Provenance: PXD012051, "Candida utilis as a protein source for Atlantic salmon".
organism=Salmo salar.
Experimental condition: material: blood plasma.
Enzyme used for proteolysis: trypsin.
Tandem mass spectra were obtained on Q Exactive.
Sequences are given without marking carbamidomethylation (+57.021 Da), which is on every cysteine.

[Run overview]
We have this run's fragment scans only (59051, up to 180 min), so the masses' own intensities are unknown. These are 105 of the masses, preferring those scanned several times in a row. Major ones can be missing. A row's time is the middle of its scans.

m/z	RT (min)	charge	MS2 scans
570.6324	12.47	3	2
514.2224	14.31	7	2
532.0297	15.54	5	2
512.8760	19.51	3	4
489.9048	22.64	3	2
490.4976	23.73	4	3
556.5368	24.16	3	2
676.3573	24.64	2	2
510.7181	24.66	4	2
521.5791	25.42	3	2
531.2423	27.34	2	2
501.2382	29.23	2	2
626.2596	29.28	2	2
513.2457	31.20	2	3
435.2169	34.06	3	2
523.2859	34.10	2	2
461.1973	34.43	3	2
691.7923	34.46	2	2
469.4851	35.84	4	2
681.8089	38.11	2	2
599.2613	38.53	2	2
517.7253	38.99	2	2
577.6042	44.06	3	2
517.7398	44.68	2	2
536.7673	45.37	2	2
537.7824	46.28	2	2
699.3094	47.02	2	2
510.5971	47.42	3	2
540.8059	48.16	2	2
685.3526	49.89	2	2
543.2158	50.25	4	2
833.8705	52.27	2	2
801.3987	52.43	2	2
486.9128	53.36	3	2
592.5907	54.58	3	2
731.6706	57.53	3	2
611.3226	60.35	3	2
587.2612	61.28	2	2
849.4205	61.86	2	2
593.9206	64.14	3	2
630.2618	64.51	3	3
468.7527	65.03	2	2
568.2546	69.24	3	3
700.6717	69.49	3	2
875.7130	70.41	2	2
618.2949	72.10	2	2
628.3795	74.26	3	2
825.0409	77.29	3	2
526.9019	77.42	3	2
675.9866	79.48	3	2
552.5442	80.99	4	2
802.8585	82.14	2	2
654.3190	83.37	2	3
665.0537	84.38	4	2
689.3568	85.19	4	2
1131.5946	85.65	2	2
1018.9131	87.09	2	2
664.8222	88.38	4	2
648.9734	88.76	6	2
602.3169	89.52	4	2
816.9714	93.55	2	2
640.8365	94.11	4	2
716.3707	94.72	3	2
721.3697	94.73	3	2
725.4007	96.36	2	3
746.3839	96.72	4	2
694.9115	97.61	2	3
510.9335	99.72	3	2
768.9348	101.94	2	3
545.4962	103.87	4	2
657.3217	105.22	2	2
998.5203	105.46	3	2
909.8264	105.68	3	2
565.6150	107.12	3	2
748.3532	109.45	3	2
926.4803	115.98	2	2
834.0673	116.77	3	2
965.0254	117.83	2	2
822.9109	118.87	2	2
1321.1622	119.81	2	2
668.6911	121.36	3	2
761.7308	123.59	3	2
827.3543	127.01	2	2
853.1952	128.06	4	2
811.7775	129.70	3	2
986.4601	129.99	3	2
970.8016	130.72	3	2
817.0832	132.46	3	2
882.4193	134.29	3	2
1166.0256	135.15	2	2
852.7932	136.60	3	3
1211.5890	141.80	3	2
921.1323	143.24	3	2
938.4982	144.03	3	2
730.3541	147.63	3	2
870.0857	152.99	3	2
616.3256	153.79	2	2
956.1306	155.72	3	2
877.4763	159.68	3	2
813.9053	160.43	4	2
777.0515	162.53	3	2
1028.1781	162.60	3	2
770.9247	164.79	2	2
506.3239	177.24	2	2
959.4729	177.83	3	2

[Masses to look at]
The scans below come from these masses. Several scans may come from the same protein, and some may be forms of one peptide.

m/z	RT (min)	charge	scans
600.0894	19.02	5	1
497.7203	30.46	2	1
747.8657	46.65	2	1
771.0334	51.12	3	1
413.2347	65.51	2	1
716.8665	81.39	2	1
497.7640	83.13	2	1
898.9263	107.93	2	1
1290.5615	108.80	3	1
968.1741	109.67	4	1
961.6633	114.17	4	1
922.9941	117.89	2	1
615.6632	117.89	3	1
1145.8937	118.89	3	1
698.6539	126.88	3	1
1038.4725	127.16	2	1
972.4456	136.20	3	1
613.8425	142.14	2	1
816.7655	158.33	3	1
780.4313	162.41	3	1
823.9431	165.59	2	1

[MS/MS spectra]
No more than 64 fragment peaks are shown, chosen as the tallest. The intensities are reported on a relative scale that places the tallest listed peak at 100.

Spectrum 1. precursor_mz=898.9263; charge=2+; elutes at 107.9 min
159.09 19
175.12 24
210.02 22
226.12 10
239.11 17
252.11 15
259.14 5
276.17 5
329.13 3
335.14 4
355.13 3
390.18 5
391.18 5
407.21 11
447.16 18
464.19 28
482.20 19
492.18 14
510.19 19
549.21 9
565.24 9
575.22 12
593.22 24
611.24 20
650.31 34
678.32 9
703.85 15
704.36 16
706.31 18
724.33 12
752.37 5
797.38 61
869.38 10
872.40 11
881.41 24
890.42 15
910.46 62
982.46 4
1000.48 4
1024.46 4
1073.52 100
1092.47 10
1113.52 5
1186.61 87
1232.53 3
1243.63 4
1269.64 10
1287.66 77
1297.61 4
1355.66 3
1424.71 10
Putative IDs: {"EENHTLYIFGWMTR": "99%"}
From: Protein LEG1 homolog (LOC106571352, A0A1S3M9N9)
What each peak is:
159.09 19 immonium W
175.12 24 y1
210.02 22 unassigned
226.12 10 unassigned
239.11 17 internal HT
252.11 15 internal NH
259.14 5 y2-NH3
276.17 5 y2
329.13 3 unassigned
335.14 4 unassigned
355.13 3 b3-H2O
390.18 5 y3-NH3
391.18 5 internal FGW
407.21 11 y3
447.16 18 unassigned
464.19 28 unassigned
482.20 19 a4
492.18 14 b4-H2O
510.19 19 b4
549.21 9 unassigned
565.24 9 unassigned
575.22 12 unassigned
593.22 24 unassigned
611.24 20 b5
650.31 34 y5
678.32 9 unassigned
703.85 15 y11-H2O++
704.36 16 y11-H2O++ isotope
706.31 18 b6-H2O
724.33 12 b6
752.37 5 unassigned
797.38 61 y6
869.38 10 b7-H2O
872.40 11 unassigned
881.41 24 unassigned
890.42 15 unassigned
910.46 62 y7
982.46 4 b8-H2O
1000.48 4 b8
1024.46 4 unassigned
1073.52 100 y8
1092.47 10 unassigned
1113.52 5 unassigned
1186.61 87 y9
1232.53 3 unassigned
1243.63 4 unassigned
1269.64 10 y10-H2O
1287.66 77 y10
1297.61 4 unassigned
1355.66 3 unassigned
1424.71 10 y11

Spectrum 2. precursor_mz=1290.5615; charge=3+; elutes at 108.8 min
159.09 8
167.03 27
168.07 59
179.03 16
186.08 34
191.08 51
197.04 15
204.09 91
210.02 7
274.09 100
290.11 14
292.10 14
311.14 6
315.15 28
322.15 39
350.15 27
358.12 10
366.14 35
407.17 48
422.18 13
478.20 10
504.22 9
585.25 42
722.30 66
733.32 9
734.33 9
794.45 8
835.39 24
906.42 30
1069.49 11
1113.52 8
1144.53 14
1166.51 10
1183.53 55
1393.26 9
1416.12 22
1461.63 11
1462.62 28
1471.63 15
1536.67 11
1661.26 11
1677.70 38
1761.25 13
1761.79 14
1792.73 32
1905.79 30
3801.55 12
Putative IDs: {"YWGAASYLQTGNDDHWVIDTDYDNYAIHYSCR": "90%"}
From: a variant or close relative of Plasma retinol-binding protein II (LOC106578982, A0A1S3NEB8)
What each peak is:
159.09 8 immonium W
167.03 27 unassigned
168.07 59 unassigned
179.03 16 unassigned
186.08 34 unassigned
191.08 51 unassigned
197.04 15 unassigned
204.09 91 unassigned
210.02 7 unassigned
274.09 100 unassigned
290.11 14 unassigned
292.10 14 unassigned
311.14 6 unassigned
315.15 28 internal WGA
322.15 39 a2
350.15 27 b2
358.12 10 unassigned
366.14 35 unassigned
407.17 48 b3
422.18 13 y3
478.20 10 unassigned
504.22 9 unassigned
585.25 42 y4
722.30 66 y5
733.32 9 unassigned
734.33 9 unassigned
794.45 8 unassigned
835.39 24 y6
906.42 30 y7
1069.49 11 y8
1113.52 8 unassigned
1144.53 14 unassigned
1166.51 10 y9-NH3
1183.53 55 y9
1393.26 9 unassigned
1416.12 22 unassigned
1461.63 11 y11
1462.62 28 unassigned
1471.63 15 unassigned
1536.67 11 unassigned
1661.26 11 unassigned
1677.70 38 y13
1761.25 13 unassigned
1761.79 14 unassigned
1792.73 32 y14
1905.79 30 y15
3801.55 12 unassigned

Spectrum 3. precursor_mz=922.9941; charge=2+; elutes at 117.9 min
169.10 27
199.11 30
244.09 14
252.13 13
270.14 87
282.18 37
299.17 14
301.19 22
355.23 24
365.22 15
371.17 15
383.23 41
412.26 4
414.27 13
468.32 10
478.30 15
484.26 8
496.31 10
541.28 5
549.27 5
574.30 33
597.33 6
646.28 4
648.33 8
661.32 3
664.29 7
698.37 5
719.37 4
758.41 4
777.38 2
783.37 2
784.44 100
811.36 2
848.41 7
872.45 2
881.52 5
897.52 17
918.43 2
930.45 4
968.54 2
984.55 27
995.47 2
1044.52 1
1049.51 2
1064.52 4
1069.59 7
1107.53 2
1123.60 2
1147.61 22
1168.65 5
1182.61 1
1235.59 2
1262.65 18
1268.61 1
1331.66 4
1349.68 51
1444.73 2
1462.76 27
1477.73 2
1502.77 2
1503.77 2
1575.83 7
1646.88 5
Putative IDs: {"TPALLSDYSLPICLGPK": "99%"}
From: Coagulation factor IX (f9b, A0A1S3RIB5)
What each peak is:
169.10 27 internal PA
199.11 30 b2
244.09 14 unassigned
252.13 13 b3-H2O
270.14 87 b3
282.18 37 internal PAL
299.17 14 unassigned
301.19 22 y3
355.23 24 a4
365.22 15 b4-H2O
371.17 15 internal PIC
383.23 41 b4
412.26 4 unassigned
414.27 13 y4
468.32 10 a5
478.30 15 b5-H2O
484.26 8 internal LPIC
496.31 10 b5
541.28 5 internal PICLG
549.27 5 unassigned
574.30 33 y5
597.33 6 internal PALLSD
646.28 4 unassigned
648.33 8 unassigned
661.32 3 unassigned
664.29 7 unassigned
698.37 5 b7
719.37 4 unassigned
758.41 4 unassigned
777.38 2 unassigned
783.37 2 unassigned
784.44 100 y7
811.36 2 unassigned
848.41 7 unassigned
872.45 2 unassigned
881.52 5 unassigned
897.52 17 y8
918.43 2 unassigned
930.45 4 b9-H2O
968.54 2 unassigned
984.55 27 y9
995.47 2 unassigned
1044.52 1 unassigned
1049.51 2 unassigned
1064.52 4 unassigned
1069.59 7 unassigned
1107.53 2 unassigned
1123.60 2 unassigned
1147.61 22 y10
1168.65 5 unassigned
1182.61 1 unassigned
1235.59 2 unassigned
1262.65 18 y11
1268.61 1 unassigned
1331.66 4 y12-H2O
1349.68 51 y12
1444.73 2 unassigned
1462.76 27 y13
1477.73 2 unassigned
1502.77 2 unassigned
1503.77 2 unassigned
1575.83 7 y14
1646.88 5 y15

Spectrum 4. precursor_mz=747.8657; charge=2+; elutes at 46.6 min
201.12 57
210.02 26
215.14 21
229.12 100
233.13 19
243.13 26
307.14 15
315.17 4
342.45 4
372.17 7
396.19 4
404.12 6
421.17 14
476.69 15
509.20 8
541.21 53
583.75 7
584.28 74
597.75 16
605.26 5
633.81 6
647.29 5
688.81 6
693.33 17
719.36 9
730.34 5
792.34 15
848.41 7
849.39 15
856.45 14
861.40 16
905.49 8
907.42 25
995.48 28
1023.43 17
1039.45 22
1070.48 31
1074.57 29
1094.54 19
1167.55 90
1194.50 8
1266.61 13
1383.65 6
Putative IDs: {"VEVPYVDRTECK": "99%"}
From: Coagulation factor IX (f9b, A0A1S3RIB5)
What each peak is:
201.12 57 a2
210.02 26 unassigned
215.14 21 unassigned
229.12 100 b2
233.13 19 unassigned
243.13 26 unassigned
307.14 15 y2
315.17 4 unassigned
342.45 4 unassigned
372.17 7 unassigned
396.19 4 unassigned
404.12 6 unassigned
421.17 14 unassigned
476.69 15 unassigned
509.20 8 unassigned
541.21 53 unassigned
583.75 7 unassigned
584.28 74 y9++
597.75 16 unassigned
605.26 5 unassigned
633.81 6 y10++
647.29 5 unassigned
688.81 6 unassigned
693.33 17 y5
719.36 9 unassigned
730.34 5 unassigned
792.34 15 unassigned
848.41 7 unassigned
849.39 15 unassigned
856.45 14 unassigned
861.40 16 unassigned
905.49 8 unassigned
907.42 25 y7
995.48 28 unassigned
1023.43 17 unassigned
1039.45 22 unassigned
1070.48 31 y8
1074.57 29 unassigned
1094.54 19 unassigned
1167.55 90 y9
1194.50 8 unassigned
1266.61 13 y10
1383.65 6 unassigned

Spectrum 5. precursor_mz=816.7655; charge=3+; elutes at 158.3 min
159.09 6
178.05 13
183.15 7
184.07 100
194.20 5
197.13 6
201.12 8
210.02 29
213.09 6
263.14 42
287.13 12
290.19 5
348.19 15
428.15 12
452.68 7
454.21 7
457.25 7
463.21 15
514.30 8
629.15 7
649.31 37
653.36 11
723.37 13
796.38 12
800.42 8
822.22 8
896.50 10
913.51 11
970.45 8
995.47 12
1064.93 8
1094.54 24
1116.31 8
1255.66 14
Putative IDs: {"[+43.0058]-KDPVGLFLLDNVVAQFSVDGSGK": "75%", "K[+43.0058]DPVGLFLLDNVVAQFSVDGSGK": "10%"}
The peaks do not settle the modification site.
From: Plasma retinol-binding protein II (LOC106578982, A0A1S3NEB8)
What each peak is for the first candidate:
159.09 6 unassigned
178.05 13 unassigned
183.15 7 unassigned
184.07 100 unassigned
194.20 5 unassigned
197.13 6 unassigned
201.12 8 unassigned
210.02 29 unassigned
213.09 6 unassigned
263.14 42 unassigned
287.13 12 b2
290.19 5 unassigned
348.19 15 y4
428.15 12 unassigned
452.68 7 unassigned
454.21 7 y9-NH3++
457.25 7 unassigned
463.21 15 y5
514.30 8 internal PVGLF
629.15 7 unassigned
649.31 37 y7
653.36 11 b6
723.37 13 unassigned
796.38 12 y8
800.42 8 b7
822.22 8 unassigned
896.50 10 b8-NH3
913.51 11 b8
970.45 8 unassigned
995.47 12 y10
1064.93 8 unassigned
1094.54 24 y11
1116.31 8 unassigned
1255.66 14 b11

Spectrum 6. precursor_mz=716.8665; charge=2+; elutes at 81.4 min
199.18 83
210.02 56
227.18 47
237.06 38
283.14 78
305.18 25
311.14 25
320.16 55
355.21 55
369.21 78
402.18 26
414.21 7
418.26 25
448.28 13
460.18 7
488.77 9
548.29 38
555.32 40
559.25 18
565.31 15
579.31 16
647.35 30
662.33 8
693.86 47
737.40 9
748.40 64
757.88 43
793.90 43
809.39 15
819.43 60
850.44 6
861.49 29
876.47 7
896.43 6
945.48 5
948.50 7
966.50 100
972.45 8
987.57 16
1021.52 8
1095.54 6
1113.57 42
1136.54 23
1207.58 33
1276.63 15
Putative IDs: {"GVYFFTYHLSAK": "99%"}
From: Complement C1q subcomponent subunit B (C1QB, C0HBS7)
What each peak is:
199.18 83 unassigned
210.02 56 unassigned
227.18 47 unassigned
237.06 38 unassigned
283.14 78 unassigned
305.18 25 y3
311.14 25 unassigned
320.16 55 b3
355.21 55 unassigned
369.21 78 unassigned
402.18 26 internal TYH
414.21 7 internal YHL
418.26 25 y4
448.28 13 unassigned
460.18 7 unassigned
488.77 9 unassigned
548.29 38 y9-H2O++
555.32 40 y5
559.25 18 internal YFFT
565.31 15 unassigned
579.31 16 unassigned
647.35 30 unassigned
662.33 8 unassigned
693.86 47 unassigned
737.40 9 unassigned
748.40 64 unassigned
757.88 43 unassigned
793.90 43 unassigned
809.39 15 unassigned
819.43 60 y7
850.44 6 unassigned
861.49 29 unassigned
876.47 7 unassigned
896.43 6 unassigned
945.48 5 unassigned
948.50 7 y8-H2O
966.50 100 y8
972.45 8 unassigned
987.57 16 unassigned
1021.52 8 unassigned
1095.54 6 unassigned
1113.57 42 y9
1136.54 23 unassigned
1207.58 33 unassigned
1276.63 15 y10
Probably mixed in: LLADCITVCVAAK [z=2] - b2 227.18, y6 647.35, y7 748.40, y8 861.49, y10 1136.54, y11 1207.58

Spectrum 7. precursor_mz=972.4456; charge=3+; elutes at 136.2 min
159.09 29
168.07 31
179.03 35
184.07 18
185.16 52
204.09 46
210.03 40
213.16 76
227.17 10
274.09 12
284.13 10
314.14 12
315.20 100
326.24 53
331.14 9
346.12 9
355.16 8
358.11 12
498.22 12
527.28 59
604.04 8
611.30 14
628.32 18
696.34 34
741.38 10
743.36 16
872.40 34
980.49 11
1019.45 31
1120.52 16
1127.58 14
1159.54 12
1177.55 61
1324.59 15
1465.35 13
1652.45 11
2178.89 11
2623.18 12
Putative IDs: {"VIILNNREM[+15.9949]CANM[+15.9949]FGTFEDTPDPAK": "90%"}
From: a variant or close relative of Plasma retinol-binding protein II (LOC106578982, A0A1S3NEB8)
What each peak is:
159.09 29 unassigned
168.07 31 unassigned
179.03 35 unassigned
184.07 18 unassigned
185.16 52 a2
204.09 46 unassigned
210.03 40 unassigned
213.16 76 b2
227.17 10 internal II
274.09 12 unassigned
284.13 10 unassigned
314.14 12 internal DTP
315.20 100 y3
326.24 53 b3
331.14 9 unassigned
346.12 9 internal CAN
355.16 8 unassigned
358.11 12 unassigned
498.22 12 unassigned
527.28 59 y5
604.04 8 unassigned
611.30 14 y6-NH3
628.32 18 y6
696.34 34 unassigned
741.38 10 unassigned
743.36 16 y7
872.40 34 y8
980.49 11 unassigned
1019.45 31 y9
1120.52 16 y10
1127.58 14 unassigned
1159.54 12 y11-H2O
1177.55 61 y11
1324.59 15 y12
1465.35 13 unassigned
1652.45 11 unassigned
2178.89 11 unassigned
2623.18 12 unassigned

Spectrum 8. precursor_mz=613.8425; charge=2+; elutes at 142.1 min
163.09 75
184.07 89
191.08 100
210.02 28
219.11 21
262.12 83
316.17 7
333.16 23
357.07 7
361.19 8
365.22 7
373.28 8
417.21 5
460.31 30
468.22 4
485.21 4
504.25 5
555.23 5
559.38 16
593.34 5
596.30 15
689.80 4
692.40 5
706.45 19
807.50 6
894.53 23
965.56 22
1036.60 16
Putative IDs: {"[+43.0058]-FAASTFVSILK": "90%"}
From: Protein LEG1 homolog (LOC106571352, A0A1S3M9N9)
What each peak is:
163.09 75 a1
184.07 89 unassigned
191.08 100 b1
210.02 28 unassigned
219.11 21 unassigned
262.12 83 b2
316.17 7 unassigned
333.16 23 b3
357.07 7 unassigned
361.19 8 unassigned
365.22 7 unassigned
373.28 8 y3
417.21 5 unassigned
460.31 30 y4
468.22 4 unassigned
485.21 4 unassigned
504.25 5 unassigned
555.23 5 unassigned
559.38 16 y5
593.34 5 unassigned
596.30 15 unassigned
689.80 4 unassigned
692.40 5 unassigned
706.45 19 y6
807.50 6 y7
894.53 23 y8
965.56 22 y9
1036.60 16 y10

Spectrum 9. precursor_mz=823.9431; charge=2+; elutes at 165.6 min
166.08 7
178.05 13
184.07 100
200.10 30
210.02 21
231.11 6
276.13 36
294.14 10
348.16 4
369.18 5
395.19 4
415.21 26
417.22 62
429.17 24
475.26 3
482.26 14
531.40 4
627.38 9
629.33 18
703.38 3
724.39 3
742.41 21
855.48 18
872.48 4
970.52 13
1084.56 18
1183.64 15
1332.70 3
Putative IDs: {"DPVGLFLLDNVVAQF": "99%"}
From: Plasma retinol-binding protein II (LOC106578982, A0A1S3NEB8)
What each peak is:
166.08 7 y1
178.05 13 unassigned
184.07 100 unassigned
200.10 30 unassigned
210.02 21 unassigned
231.11 6 unassigned
276.13 36 y2-H2O
294.14 10 y2
348.16 4 y3-NH3
369.18 5 b4
395.19 4 unassigned
415.21 26 unassigned
417.22 62 unassigned
429.17 24 unassigned
475.26 3 unassigned
482.26 14 b5
531.40 4 unassigned
627.38 9 internal PVGLFL
629.33 18 b6
703.38 3 unassigned
724.39 3 unassigned
742.41 21 b7
855.48 18 unassigned
872.48 4 unassigned
970.52 13 b9
1084.56 18 b10
1183.64 15 b11
1332.70 3 unassigned

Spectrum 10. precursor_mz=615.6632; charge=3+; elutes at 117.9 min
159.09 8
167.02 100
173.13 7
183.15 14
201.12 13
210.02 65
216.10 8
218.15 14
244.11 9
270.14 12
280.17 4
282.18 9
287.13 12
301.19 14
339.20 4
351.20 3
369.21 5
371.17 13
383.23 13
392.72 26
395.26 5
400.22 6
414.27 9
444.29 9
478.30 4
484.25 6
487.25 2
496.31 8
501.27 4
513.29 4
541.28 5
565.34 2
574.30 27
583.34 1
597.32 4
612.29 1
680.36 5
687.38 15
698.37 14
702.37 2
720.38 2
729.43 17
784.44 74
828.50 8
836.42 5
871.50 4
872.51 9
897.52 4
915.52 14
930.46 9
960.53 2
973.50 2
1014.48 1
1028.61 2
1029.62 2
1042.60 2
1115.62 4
Same neutral mass as scan 3, in a different charge state and at about the same time. Recurring here: that scan's b4, b5, b7, y3, y4, y5, y7 and y8.
Putative IDs: {"TPALLSDYSLPICLGPK": "99%"}
From: Coagulation factor IX (f9b, A0A1S3RIB5)
What each peak is:
159.09 8 unassigned
167.02 100 unassigned
173.13 7 unassigned
183.15 14 unassigned
201.12 13 unassigned
210.02 65 unassigned
216.10 8 unassigned
218.15 14 unassigned
244.11 9 unassigned
270.14 12 b3
280.17 4 unassigned
282.18 9 internal PAL
287.13 12 unassigned
301.19 14 y3
339.20 4 unassigned
351.20 3 unassigned
369.21 5 unassigned
371.17 13 internal PIC
383.23 13 b4
392.72 26 y7++
395.26 5 internal PALL
400.22 6 unassigned
414.27 9 y4
444.29 9 unassigned
478.30 4 b5-H2O
484.25 6 unassigned
487.25 2 unassigned
496.31 8 b5
501.27 4 unassigned
513.29 4 unassigned
541.28 5 internal PICLG
565.34 2 b6-H2O
574.30 27 y5
583.34 1 b6
597.32 4 internal PALLSD
612.29 1 unassigned
680.36 5 b7-H2O
687.38 15 y6
698.37 14 b7
702.37 2 unassigned
720.38 2 unassigned
729.43 17 unassigned
784.44 74 y7
828.50 8 unassigned
836.42 5 unassigned
871.50 4 unassigned
872.51 9 unassigned
897.52 4 y8
915.52 14 unassigned
930.46 9 b9-H2O
960.53 2 unassigned
973.50 2 unassigned
1014.48 1 unassigned
1028.61 2 unassigned
1029.62 2 unassigned
1042.60 2 unassigned
1115.62 4 unassigned

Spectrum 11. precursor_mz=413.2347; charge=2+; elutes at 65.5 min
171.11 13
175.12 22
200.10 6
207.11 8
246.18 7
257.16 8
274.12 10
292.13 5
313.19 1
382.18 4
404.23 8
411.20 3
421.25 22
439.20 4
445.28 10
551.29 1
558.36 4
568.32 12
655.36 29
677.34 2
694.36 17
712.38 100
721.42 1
Putative IDs: {"IGSFFVR": "99%"}
From: Coagulation factor IX (f9b, A0A1S3RIB5)
What each peak is:
171.11 13 b2
175.12 22 y1
200.10 6 unassigned
207.11 8 unassigned
246.18 7 unassigned
257.16 8 y2-NH3
274.12 10 internal GSF-H2O
292.13 5 internal GSF
313.19 1 unassigned
382.18 4 internal SFF
404.23 8 precursor-H2O++
411.20 3 unassigned
421.25 22 y3
439.20 4 internal GSFF
445.28 10 unassigned
551.29 1 y4-NH3
558.36 4 unassigned
568.32 12 y4
655.36 29 y5
677.34 2 unassigned
694.36 17 y6-H2O
712.38 100 y6
721.42 1 unassigned

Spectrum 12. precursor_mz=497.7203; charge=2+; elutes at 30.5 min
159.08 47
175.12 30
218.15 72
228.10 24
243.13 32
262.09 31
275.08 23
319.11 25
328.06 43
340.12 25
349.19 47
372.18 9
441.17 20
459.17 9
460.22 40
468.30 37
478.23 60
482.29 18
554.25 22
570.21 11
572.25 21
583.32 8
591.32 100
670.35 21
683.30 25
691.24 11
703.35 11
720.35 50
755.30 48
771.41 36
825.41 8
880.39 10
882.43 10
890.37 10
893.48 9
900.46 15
Putative IDs: {"NCEIEMAK": "99%"}
From: Coagulation factor IX (f9b, A0A1S3RIB5)
What each peak is:
159.08 47 unassigned
175.12 30 unassigned
218.15 72 y2
228.10 24 unassigned
243.13 32 unassigned
262.09 31 unassigned
275.08 23 b2
319.11 25 unassigned
328.06 43 unassigned
340.12 25 unassigned
349.19 47 y3
372.18 9 internal EIE
441.17 20 unassigned
459.17 9 unassigned
460.22 40 y4-H2O
468.30 37 unassigned
478.23 60 y4
482.29 18 unassigned
554.25 22 unassigned
570.21 11 unassigned
572.25 21 unassigned
583.32 8 unassigned
591.32 100 y5
670.35 21 unassigned
683.30 25 unassigned
691.24 11 unassigned
703.35 11 unassigned
720.35 50 y6
755.30 48 unassigned
771.41 36 unassigned
825.41 8 unassigned
880.39 10 y7
882.43 10 unassigned
890.37 10 unassigned
893.48 9 unassigned
900.46 15 unassigned

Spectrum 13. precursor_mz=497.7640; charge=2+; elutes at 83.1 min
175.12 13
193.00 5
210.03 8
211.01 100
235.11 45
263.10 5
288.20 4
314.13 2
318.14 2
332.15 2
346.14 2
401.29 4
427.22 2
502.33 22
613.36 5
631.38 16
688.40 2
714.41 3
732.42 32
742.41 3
Putative IDs: {"DFTETLLR": "99%"}
From: Coagulation factor IX (f9b, A0A1S3RIB5)
What each peak is:
175.12 13 y1
193.00 5 unassigned
210.03 8 unassigned
211.01 100 unassigned
235.11 45 a2
263.10 5 b2
288.20 4 y2
314.13 2 internal TET-H2O
318.14 2 unassigned
332.15 2 internal TET
346.14 2 b3-H2O
401.29 4 y3
427.22 2 unassigned
502.33 22 y4
613.36 5 y5-H2O
631.38 16 y5
688.40 2 unassigned
714.41 3 y6-H2O
732.42 32 y6
742.41 3 unassigned

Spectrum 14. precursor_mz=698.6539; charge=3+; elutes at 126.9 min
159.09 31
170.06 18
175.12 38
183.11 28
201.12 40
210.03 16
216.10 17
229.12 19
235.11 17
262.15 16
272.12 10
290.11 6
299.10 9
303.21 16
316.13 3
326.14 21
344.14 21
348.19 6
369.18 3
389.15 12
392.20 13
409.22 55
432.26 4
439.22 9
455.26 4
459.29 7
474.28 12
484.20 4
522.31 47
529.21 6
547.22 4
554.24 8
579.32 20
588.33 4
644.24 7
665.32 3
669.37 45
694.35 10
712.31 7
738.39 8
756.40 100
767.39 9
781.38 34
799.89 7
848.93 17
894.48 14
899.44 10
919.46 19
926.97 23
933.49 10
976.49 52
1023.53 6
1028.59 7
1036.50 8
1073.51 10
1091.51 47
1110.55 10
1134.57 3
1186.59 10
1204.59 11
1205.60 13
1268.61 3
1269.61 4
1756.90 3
Putative IDs: {"EVDLDGTCLDGYSFIFSR": "99%"}
From: Plasma retinol-binding protein II (LOC106578982, A0A1S3NEB8)
What each peak is:
159.09 31 unassigned
170.06 18 unassigned
175.12 38 y1
183.11 28 unassigned
201.12 40 a2
210.03 16 unassigned
216.10 17 unassigned
229.12 19 b2
235.11 17 internal SF
262.15 16 y2
272.12 10 unassigned
290.11 6 unassigned
299.10 9 unassigned
303.21 16 unassigned
316.13 3 unassigned
326.14 21 b3-H2O
344.14 21 b3
348.19 6 internal SFI
369.18 3 unassigned
389.15 12 internal CLD
392.20 13 y3-NH3
409.22 55 y3
432.26 4 unassigned
439.22 9 b4-H2O
455.26 4 unassigned
459.29 7 unassigned
474.28 12 unassigned
484.20 4 unassigned
522.31 47 y4
529.21 6 unassigned
547.22 4 unassigned
554.24 8 b5-H2O
579.32 20 unassigned
588.33 4 unassigned
644.24 7 unassigned
665.32 3 unassigned
669.37 45 y5
694.35 10 unassigned
712.31 7 b7-H2O
738.39 8 y6-H2O
756.40 100 y6
767.39 9 unassigned
781.38 34 unassigned
799.89 7 unassigned
848.93 17 unassigned
894.48 14 unassigned
899.44 10 unassigned
919.46 19 y7
926.97 23 unassigned
933.49 10 unassigned
976.49 52 y8
1023.53 6 unassigned
1028.59 7 unassigned
1036.50 8 unassigned
1073.51 10 y9-H2O
1091.51 47 y9
1110.55 10 unassigned
1134.57 3 unassigned
1186.59 10 y10-H2O
1204.59 11 y10
1205.60 13 y10 isotope
1268.61 3 unassigned
1269.61 4 unassigned
1756.90 3 unassigned

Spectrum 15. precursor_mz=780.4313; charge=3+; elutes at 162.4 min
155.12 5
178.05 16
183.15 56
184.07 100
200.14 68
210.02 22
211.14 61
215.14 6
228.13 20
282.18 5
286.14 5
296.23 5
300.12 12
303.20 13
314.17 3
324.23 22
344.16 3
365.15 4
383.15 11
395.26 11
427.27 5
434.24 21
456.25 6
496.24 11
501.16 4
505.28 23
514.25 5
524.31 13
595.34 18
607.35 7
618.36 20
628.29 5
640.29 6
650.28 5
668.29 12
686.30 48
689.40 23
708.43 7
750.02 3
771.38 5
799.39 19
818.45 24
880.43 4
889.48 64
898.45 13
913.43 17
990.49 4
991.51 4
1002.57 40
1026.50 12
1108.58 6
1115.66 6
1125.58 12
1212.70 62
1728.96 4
Putative IDs: {"LNDLEEALQQAKEDLARLLR at M+1": "60%"}
From: Keratin, type II cytoskeletal 2 epidermal (KRT2, P35908, Homo sapiens) (or a close relative), a common contaminant, if the peptide is right
What each peak is:
155.12 5 unassigned
178.05 16 unassigned
183.15 56 unassigned
184.07 100 unassigned
200.14 68 a2
210.02 22 unassigned
211.14 61 unassigned
215.14 6 unassigned
228.13 20 b2
282.18 5 unassigned
286.14 5 unassigned
296.23 5 unassigned
300.12 12 unassigned
303.20 13 unassigned
314.17 3 unassigned
324.23 22 unassigned
344.16 3 unassigned
365.15 4 unassigned
383.15 11 unassigned
395.26 11 unassigned
427.27 5 unassigned
434.24 21 unassigned
456.25 6 b4
496.24 11 unassigned
501.16 4 unassigned
505.28 23 unassigned
514.25 5 unassigned
524.31 13 unassigned
595.34 18 unassigned
607.35 7 unassigned
618.36 20 unassigned
628.29 5 unassigned
640.29 6 unassigned
650.28 5 unassigned
668.29 12 unassigned
686.30 48 unassigned
689.40 23 unassigned
708.43 7 unassigned
750.02 3 unassigned
771.38 5 unassigned
799.39 19 b14++
818.45 24 unassigned
880.43 4 b8-H2O
889.48 64 unassigned
898.45 13 b8
913.43 17 unassigned
990.49 4 unassigned
991.51 4 unassigned
1002.57 40 unassigned
1026.50 12 b9
1108.58 6 unassigned
1115.66 6 unassigned
1125.58 12 unassigned
1212.70 62 unassigned
1728.96 4 unassigned

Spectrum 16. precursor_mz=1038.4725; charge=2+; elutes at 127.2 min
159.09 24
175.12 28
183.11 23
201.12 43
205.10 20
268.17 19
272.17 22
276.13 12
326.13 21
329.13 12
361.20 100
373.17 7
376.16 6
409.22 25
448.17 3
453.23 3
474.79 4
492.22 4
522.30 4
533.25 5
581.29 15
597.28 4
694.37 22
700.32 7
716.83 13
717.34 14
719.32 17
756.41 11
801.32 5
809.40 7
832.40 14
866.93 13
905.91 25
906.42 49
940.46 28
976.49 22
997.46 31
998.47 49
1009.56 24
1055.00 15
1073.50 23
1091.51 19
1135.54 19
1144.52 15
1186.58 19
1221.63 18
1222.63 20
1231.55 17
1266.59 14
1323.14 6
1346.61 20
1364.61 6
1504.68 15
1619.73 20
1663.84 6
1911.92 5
Putative IDs: unassigned

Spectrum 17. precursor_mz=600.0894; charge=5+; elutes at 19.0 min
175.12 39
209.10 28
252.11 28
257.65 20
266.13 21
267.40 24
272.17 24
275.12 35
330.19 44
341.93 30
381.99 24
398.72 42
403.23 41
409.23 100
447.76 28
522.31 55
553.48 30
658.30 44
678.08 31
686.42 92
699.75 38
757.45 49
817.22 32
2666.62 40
Putative IDs: {"VGEHNMQVKEGTEHDHAVAEHHIHPR at M+2": "55%"}
From: Coagulation factor IX (f9b, A0A1S3RIB5), if the peptide is right
What each peak is:
175.12 39 y1
209.10 28 unassigned
252.11 28 unassigned
257.65 20 unassigned
266.13 21 unassigned
267.40 24 unassigned
272.17 24 y2
275.12 35 unassigned
330.19 44 y5++
341.93 30 unassigned
381.99 24 unassigned
398.72 42 y6++
403.23 41 unassigned
409.23 100 y3
447.76 28 unassigned
522.31 55 y4
553.48 30 unassigned
658.30 44 unassigned
678.08 31 unassigned
686.42 92 unassigned
699.75 38 unassigned
757.45 49 unassigned
817.22 32 unassigned
2666.62 40 unassigned

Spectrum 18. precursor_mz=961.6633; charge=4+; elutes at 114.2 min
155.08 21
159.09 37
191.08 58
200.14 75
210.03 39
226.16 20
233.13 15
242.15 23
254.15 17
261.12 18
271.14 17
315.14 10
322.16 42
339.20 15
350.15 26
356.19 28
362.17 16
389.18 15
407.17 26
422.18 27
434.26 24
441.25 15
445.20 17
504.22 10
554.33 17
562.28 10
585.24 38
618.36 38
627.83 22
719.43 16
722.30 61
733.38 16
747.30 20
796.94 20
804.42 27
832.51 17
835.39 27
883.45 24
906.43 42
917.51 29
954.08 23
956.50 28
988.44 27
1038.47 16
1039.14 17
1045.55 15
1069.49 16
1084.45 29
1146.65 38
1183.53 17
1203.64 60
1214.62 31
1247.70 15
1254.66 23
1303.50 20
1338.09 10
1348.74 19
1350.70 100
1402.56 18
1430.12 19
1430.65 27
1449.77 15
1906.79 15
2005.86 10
Putative IDs: {"YWGAASYLQTGNDDHW[+31.9898]VIDTGYDNYAIHYSCR": "30%"}
From: a variant or close relative of Plasma retinol-binding protein II (LOC106578982, A0A1S3NEB8), if the peptide is right
What each peak is:
155.08 21 unassigned
159.09 37 immonium W
191.08 58 unassigned
200.14 75 unassigned
210.03 39 unassigned
226.16 20 unassigned
233.13 15 unassigned
242.15 23 unassigned
254.15 17 unassigned
261.12 18 unassigned
271.14 17 unassigned
315.14 10 internal WGA
322.16 42 a2
339.20 15 unassigned
350.15 26 b2
356.19 28 unassigned
362.17 16 unassigned
389.18 15 unassigned
407.17 26 b3
422.18 27 y3
434.26 24 unassigned
441.25 15 unassigned
445.20 17 y7-NH3++
504.22 10 unassigned
554.33 17 unassigned
562.28 10 unassigned
585.24 38 y4
618.36 38 unassigned
627.83 22 unassigned
719.43 16 unassigned
722.30 61 y5
733.38 16 unassigned
747.30 20 unassigned
796.94 20 unassigned
804.42 27 unassigned
832.51 17 unassigned
835.39 27 y6
883.45 24 unassigned
906.43 42 y7
917.51 29 unassigned
954.08 23 unassigned
956.50 28 unassigned
988.44 27 unassigned
1038.47 16 unassigned
1039.14 17 unassigned
1045.55 15 unassigned
1069.49 16 y8
1084.45 29 unassigned
1146.65 38 unassigned
1183.53 17 y9
1203.64 60 unassigned
1214.62 31 unassigned
1247.70 15 unassigned
1254.66 23 unassigned
1303.50 20 unassigned
1338.09 10 unassigned
1348.74 19 unassigned
1350.70 100 unassigned
1402.56 18 unassigned
1430.12 19 unassigned
1430.65 27 unassigned
1449.77 15 unassigned
1906.79 15 unassigned
2005.86 10 unassigned

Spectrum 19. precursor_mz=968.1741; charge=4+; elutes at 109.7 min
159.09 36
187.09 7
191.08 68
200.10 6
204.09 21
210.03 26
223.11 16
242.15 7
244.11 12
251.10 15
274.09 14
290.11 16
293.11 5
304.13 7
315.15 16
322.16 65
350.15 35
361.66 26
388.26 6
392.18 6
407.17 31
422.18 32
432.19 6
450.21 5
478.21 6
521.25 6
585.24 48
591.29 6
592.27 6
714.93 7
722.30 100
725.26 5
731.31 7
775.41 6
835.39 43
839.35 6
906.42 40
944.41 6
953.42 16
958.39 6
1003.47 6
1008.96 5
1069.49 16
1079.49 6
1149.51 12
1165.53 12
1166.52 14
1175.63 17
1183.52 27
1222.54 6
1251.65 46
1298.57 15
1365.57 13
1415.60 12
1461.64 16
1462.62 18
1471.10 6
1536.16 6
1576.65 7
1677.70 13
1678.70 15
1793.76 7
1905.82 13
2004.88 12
The same neutral mass as scan 2, at another charge. The peaks in common include that scan's y5, y6, y7, y8, y9, y11, y13 and y15.
Putative IDs: {"YWGAASYLQTGNDDHWVIDTDYDNYAIHYSCR": "99%"}
From: a variant or close relative of Plasma retinol-binding protein II (LOC106578982, A0A1S3NEB8)
What each peak is:
159.09 36 immonium W
187.09 7 unassigned
191.08 68 unassigned
200.10 6 internal GAA
204.09 21 unassigned
210.03 26 unassigned
223.11 16 internal SY-CO
242.15 7 internal LQ
244.11 12 internal WG
251.10 15 internal SY
274.09 14 unassigned
290.11 16 unassigned
293.11 5 unassigned
304.13 7 unassigned
315.15 16 internal WGA
322.16 65 a2
350.15 35 b2
361.66 26 y5++
388.26 6 unassigned
392.18 6 unassigned
407.17 31 b3
422.18 32 y3
432.19 6 unassigned
450.21 5 unassigned
478.21 6 b4
521.25 6 unassigned
585.24 48 y4
591.29 6 unassigned
592.27 6 y9++
714.93 7 unassigned
722.30 100 y5
725.26 5 unassigned
731.31 7 y11++
775.41 6 unassigned
835.39 43 y6
839.35 6 y13++
906.42 40 y7
944.41 6 y15-H2O++
953.42 16 y15++
958.39 6 unassigned
1003.47 6 unassigned
1008.96 5 unassigned
1069.49 16 y8
1079.49 6 unassigned
1149.51 12 unassigned
1165.53 12 y9-H2O
1166.52 14 y9-NH3
1175.63 17 unassigned
1183.52 27 y9
1222.54 6 unassigned
1251.65 46 unassigned
1298.57 15 y10
1365.57 13 unassigned
1415.60 12 y23++
1461.64 16 y11
1462.62 18 unassigned
1471.10 6 y24-NH3++
1536.16 6 y25++
1576.65 7 y12
1677.70 13 y13
1678.70 15 y13 isotope
1793.76 7 unassigned
1905.82 13 y15
2004.88 12 y16

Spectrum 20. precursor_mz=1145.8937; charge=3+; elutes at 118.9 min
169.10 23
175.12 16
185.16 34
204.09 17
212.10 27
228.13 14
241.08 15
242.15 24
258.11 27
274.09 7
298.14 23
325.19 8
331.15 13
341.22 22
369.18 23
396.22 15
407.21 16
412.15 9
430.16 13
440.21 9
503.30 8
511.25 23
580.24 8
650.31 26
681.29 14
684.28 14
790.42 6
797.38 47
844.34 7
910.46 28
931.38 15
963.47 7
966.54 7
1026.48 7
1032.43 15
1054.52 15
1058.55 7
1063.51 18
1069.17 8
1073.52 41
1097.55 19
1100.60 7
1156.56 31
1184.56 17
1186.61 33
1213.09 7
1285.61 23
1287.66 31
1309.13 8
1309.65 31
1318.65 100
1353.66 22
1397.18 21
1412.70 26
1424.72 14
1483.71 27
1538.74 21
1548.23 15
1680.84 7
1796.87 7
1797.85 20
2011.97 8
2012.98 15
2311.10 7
Against scan 1, the neutral mass is about 1638.82 Da heavier. The peaks in common include scan 1's y3, y5, y6, y7, y8, y9, y10 and y11.
Putative IDs: {"VLQEGDSAPNIADLSKEEN[+0.9840]HTLYIFGWMTR": "80%"}
From: Protein LEG1 homolog (LOC106571352, A0A1S3M9N9), if the peptide is right
What each peak is:
169.10 23 internal AP
175.12 16 y1
185.16 34 a2
204.09 17 unassigned
212.10 27 internal PN
228.13 14 internal NI
241.08 15 unassigned
242.15 24 internal LQ
258.11 27 internal QE
274.09 7 unassigned
298.14 23 unassigned
325.19 8 internal PNI
331.15 13 unassigned
341.22 22 b3
369.18 23 unassigned
396.22 15 internal APNI
407.21 16 y3
412.15 9 unassigned
430.16 13 internal QEGD
440.21 9 unassigned
503.30 8 unassigned
511.25 23 internal PNIAD
580.24 8 unassigned
650.31 26 y5
681.29 14 unassigned
684.28 14 unassigned
790.42 6 unassigned
797.38 47 y6
844.34 7 unassigned
910.46 28 y7
931.38 15 unassigned
963.47 7 y15++
966.54 7 unassigned
1026.48 7 unassigned
1032.43 15 unassigned
1054.52 15 y17-H2O++
1058.55 7 unassigned
1063.51 18 y17++
1069.17 8 unassigned
1073.52 41 y8
1097.55 19 unassigned
1100.60 7 unassigned
1156.56 31 y19++
1184.56 17 unassigned
1186.61 33 y9
1213.09 7 y20++
1285.61 23 unassigned
1287.66 31 y10
1309.13 8 unassigned
1309.65 31 y22-H2O++
1318.65 100 y22++
1353.66 22 unassigned
1397.18 21 unassigned
1412.70 26 unassigned
1424.72 14 y11
1483.71 27 y26++
1538.74 21 unassigned
1548.23 15 y27++
1680.84 7 unassigned
1796.87 7 unassigned
1797.85 20 y14
2011.97 8 b19
2012.98 15 y16
2311.10 7 unassigned

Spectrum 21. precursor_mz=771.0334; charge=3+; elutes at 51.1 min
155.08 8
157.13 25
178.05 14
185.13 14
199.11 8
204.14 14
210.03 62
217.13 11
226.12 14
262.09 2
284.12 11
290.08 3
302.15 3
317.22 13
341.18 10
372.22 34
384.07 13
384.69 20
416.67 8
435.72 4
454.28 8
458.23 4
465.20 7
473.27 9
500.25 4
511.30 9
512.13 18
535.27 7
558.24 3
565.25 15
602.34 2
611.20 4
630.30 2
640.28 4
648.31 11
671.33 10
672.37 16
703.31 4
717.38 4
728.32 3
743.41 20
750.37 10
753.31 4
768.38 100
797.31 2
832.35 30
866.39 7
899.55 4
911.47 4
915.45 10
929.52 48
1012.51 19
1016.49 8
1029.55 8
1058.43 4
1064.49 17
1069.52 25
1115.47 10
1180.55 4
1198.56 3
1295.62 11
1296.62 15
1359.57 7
Putative IDs: {"LAPDKTTCEPEGPFPCGHLGK": "99%"}
From: Coagulation factor IX (f9b, A0A1S3RIB5)
What each peak is:
155.08 8 unassigned
157.13 25 a2
178.05 14 unassigned
185.13 14 b2
199.11 8 unassigned
204.14 14 y2
210.03 62 unassigned
217.13 11 unassigned
226.12 14 unassigned
262.09 2 unassigned
284.12 11 internal APD
290.08 3 unassigned
302.15 3 internal GPF
317.22 13 y3
341.18 10 internal PDK
372.22 34 unassigned
384.07 13 unassigned
384.69 20 y7++
416.67 8 unassigned
435.72 4 unassigned
454.28 8 y4
458.23 4 y8++
465.20 7 unassigned
473.27 9 unassigned
500.25 4 unassigned
511.30 9 y5
512.13 18 unassigned
535.27 7 y10++
558.24 3 unassigned
565.25 15 internal PCGHL
602.34 2 unassigned
611.20 4 unassigned
630.30 2 unassigned
640.28 4 unassigned
648.31 11 y12++
671.33 10 y6
672.37 16 unassigned
703.31 4 internal PDKTTC
717.38 4 unassigned
728.32 3 unassigned
743.41 20 unassigned
750.37 10 unassigned
753.31 4 unassigned
768.38 100 y7
797.31 2 unassigned
832.35 30 unassigned
866.39 7 unassigned
899.55 4 unassigned
911.47 4 unassigned
915.45 10 y8
929.52 48 unassigned
1012.51 19 y9
1016.49 8 unassigned
1029.55 8 unassigned
1058.43 4 unassigned
1064.49 17 unassigned
1069.52 25 y10
1115.47 10 unassigned
1180.55 4 y11-H2O
1198.56 3 y11
1295.62 11 y12
1296.62 15 y12 isotope
1359.57 7 unassigned

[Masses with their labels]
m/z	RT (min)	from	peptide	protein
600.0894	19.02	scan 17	VGEHNMQVKEGTEHDHAVAEHHIHPR at M+2 (uncertain)	f9b, if the peptide is right
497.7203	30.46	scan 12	NCEIEMAK	f9b
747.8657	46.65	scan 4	VEVPYVDRTECK	f9b
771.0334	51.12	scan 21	LAPDKTTCEPEGPFPCGHLGK	f9b
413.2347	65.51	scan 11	IGSFFVR	f9b
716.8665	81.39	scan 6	GVYFFTYHLSAK	C1QB
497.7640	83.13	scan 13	DFTETLLR	f9b
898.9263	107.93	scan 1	EENHTLYIFGWMTR	Protein LEG1 homolog (A0A1S3M9N9)
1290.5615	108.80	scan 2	YWGAASYLQTGNDDHWVIDTDYDNYAIHYSCR	a variant or close relative of Plasma retinol-binding protein II (A0A1S3NEB8)
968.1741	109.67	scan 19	YWGAASYLQTGNDDHWVIDTDYDNYAIHYSCR	a variant or close relative of Plasma retinol-binding protein II (A0A1S3NEB8)
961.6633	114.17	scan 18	YWGAASYLQTGNDDHW[+31.9898]VIDTGYDNYAIHYSCR (only a guess)	a variant or close relative of Plasma retinol-binding protein II (A0A1S3NEB8), if the peptide is right
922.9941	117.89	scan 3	TPALLSDYSLPICLGPK	f9b
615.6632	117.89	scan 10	TPALLSDYSLPICLGPK	f9b
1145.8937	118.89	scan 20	VLQEGDSAPNIADLSKEEN[+0.9840]HTLYIFGWMTR (uncertain)	Protein LEG1 homolog (A0A1S3M9N9), if the peptide is right
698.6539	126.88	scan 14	EVDLDGTCLDGYSFIFSR	Plasma retinol-binding protein II (A0A1S3NEB8)
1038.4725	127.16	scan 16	not assigned	-
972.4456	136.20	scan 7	VIILNNREM[+15.9949]CANM[+15.9949]FGTFEDTPDPAK	a variant or close relative of Plasma retinol-binding protein II (A0A1S3NEB8)
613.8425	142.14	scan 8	[+43.0058]-FAASTFVSILK	Protein LEG1 homolog (A0A1S3M9N9)
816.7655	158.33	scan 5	[+43.0058]-KDPVGLFLLDNVVAQFSVDGSGK (site uncertain)	Plasma retinol-binding protein II (A0A1S3NEB8)
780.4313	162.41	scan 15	LNDLEEALQQAKEDLARLLR at M+1 (uncertain)	KRT2 of Homo sapiens (or a close relative), a contaminant, if the peptide is right
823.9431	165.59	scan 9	DPVGLFLLDNVVAQF	Plasma retinol-binding protein II (A0A1S3NEB8)

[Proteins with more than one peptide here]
- Scans 1 and 8: 2 peptides of Protein LEG1 homolog (LOC106571352, A0A1S3M9N9). These scans cover residues 290-303 and 342-352 of its 358 residues. Scan 20 may belong here too.
- Scans 2, 5, 7, 9, 14 and 19: 5 peptides of Plasma retinol-binding protein II (LOC106578982, A0A1S3NEB8) or of its close relatives. Scan 18 may belong here too.
- Scans 3, 4, 10, 11, 12, 13 and 21: 6 peptides of Coagulation factor IX (f9b, A0A1S3RIB5). These scans cover residues 122-129, 159-179, 325-331, 376-400 and 426-437 of its 525 residues. Scan 17 may belong here too.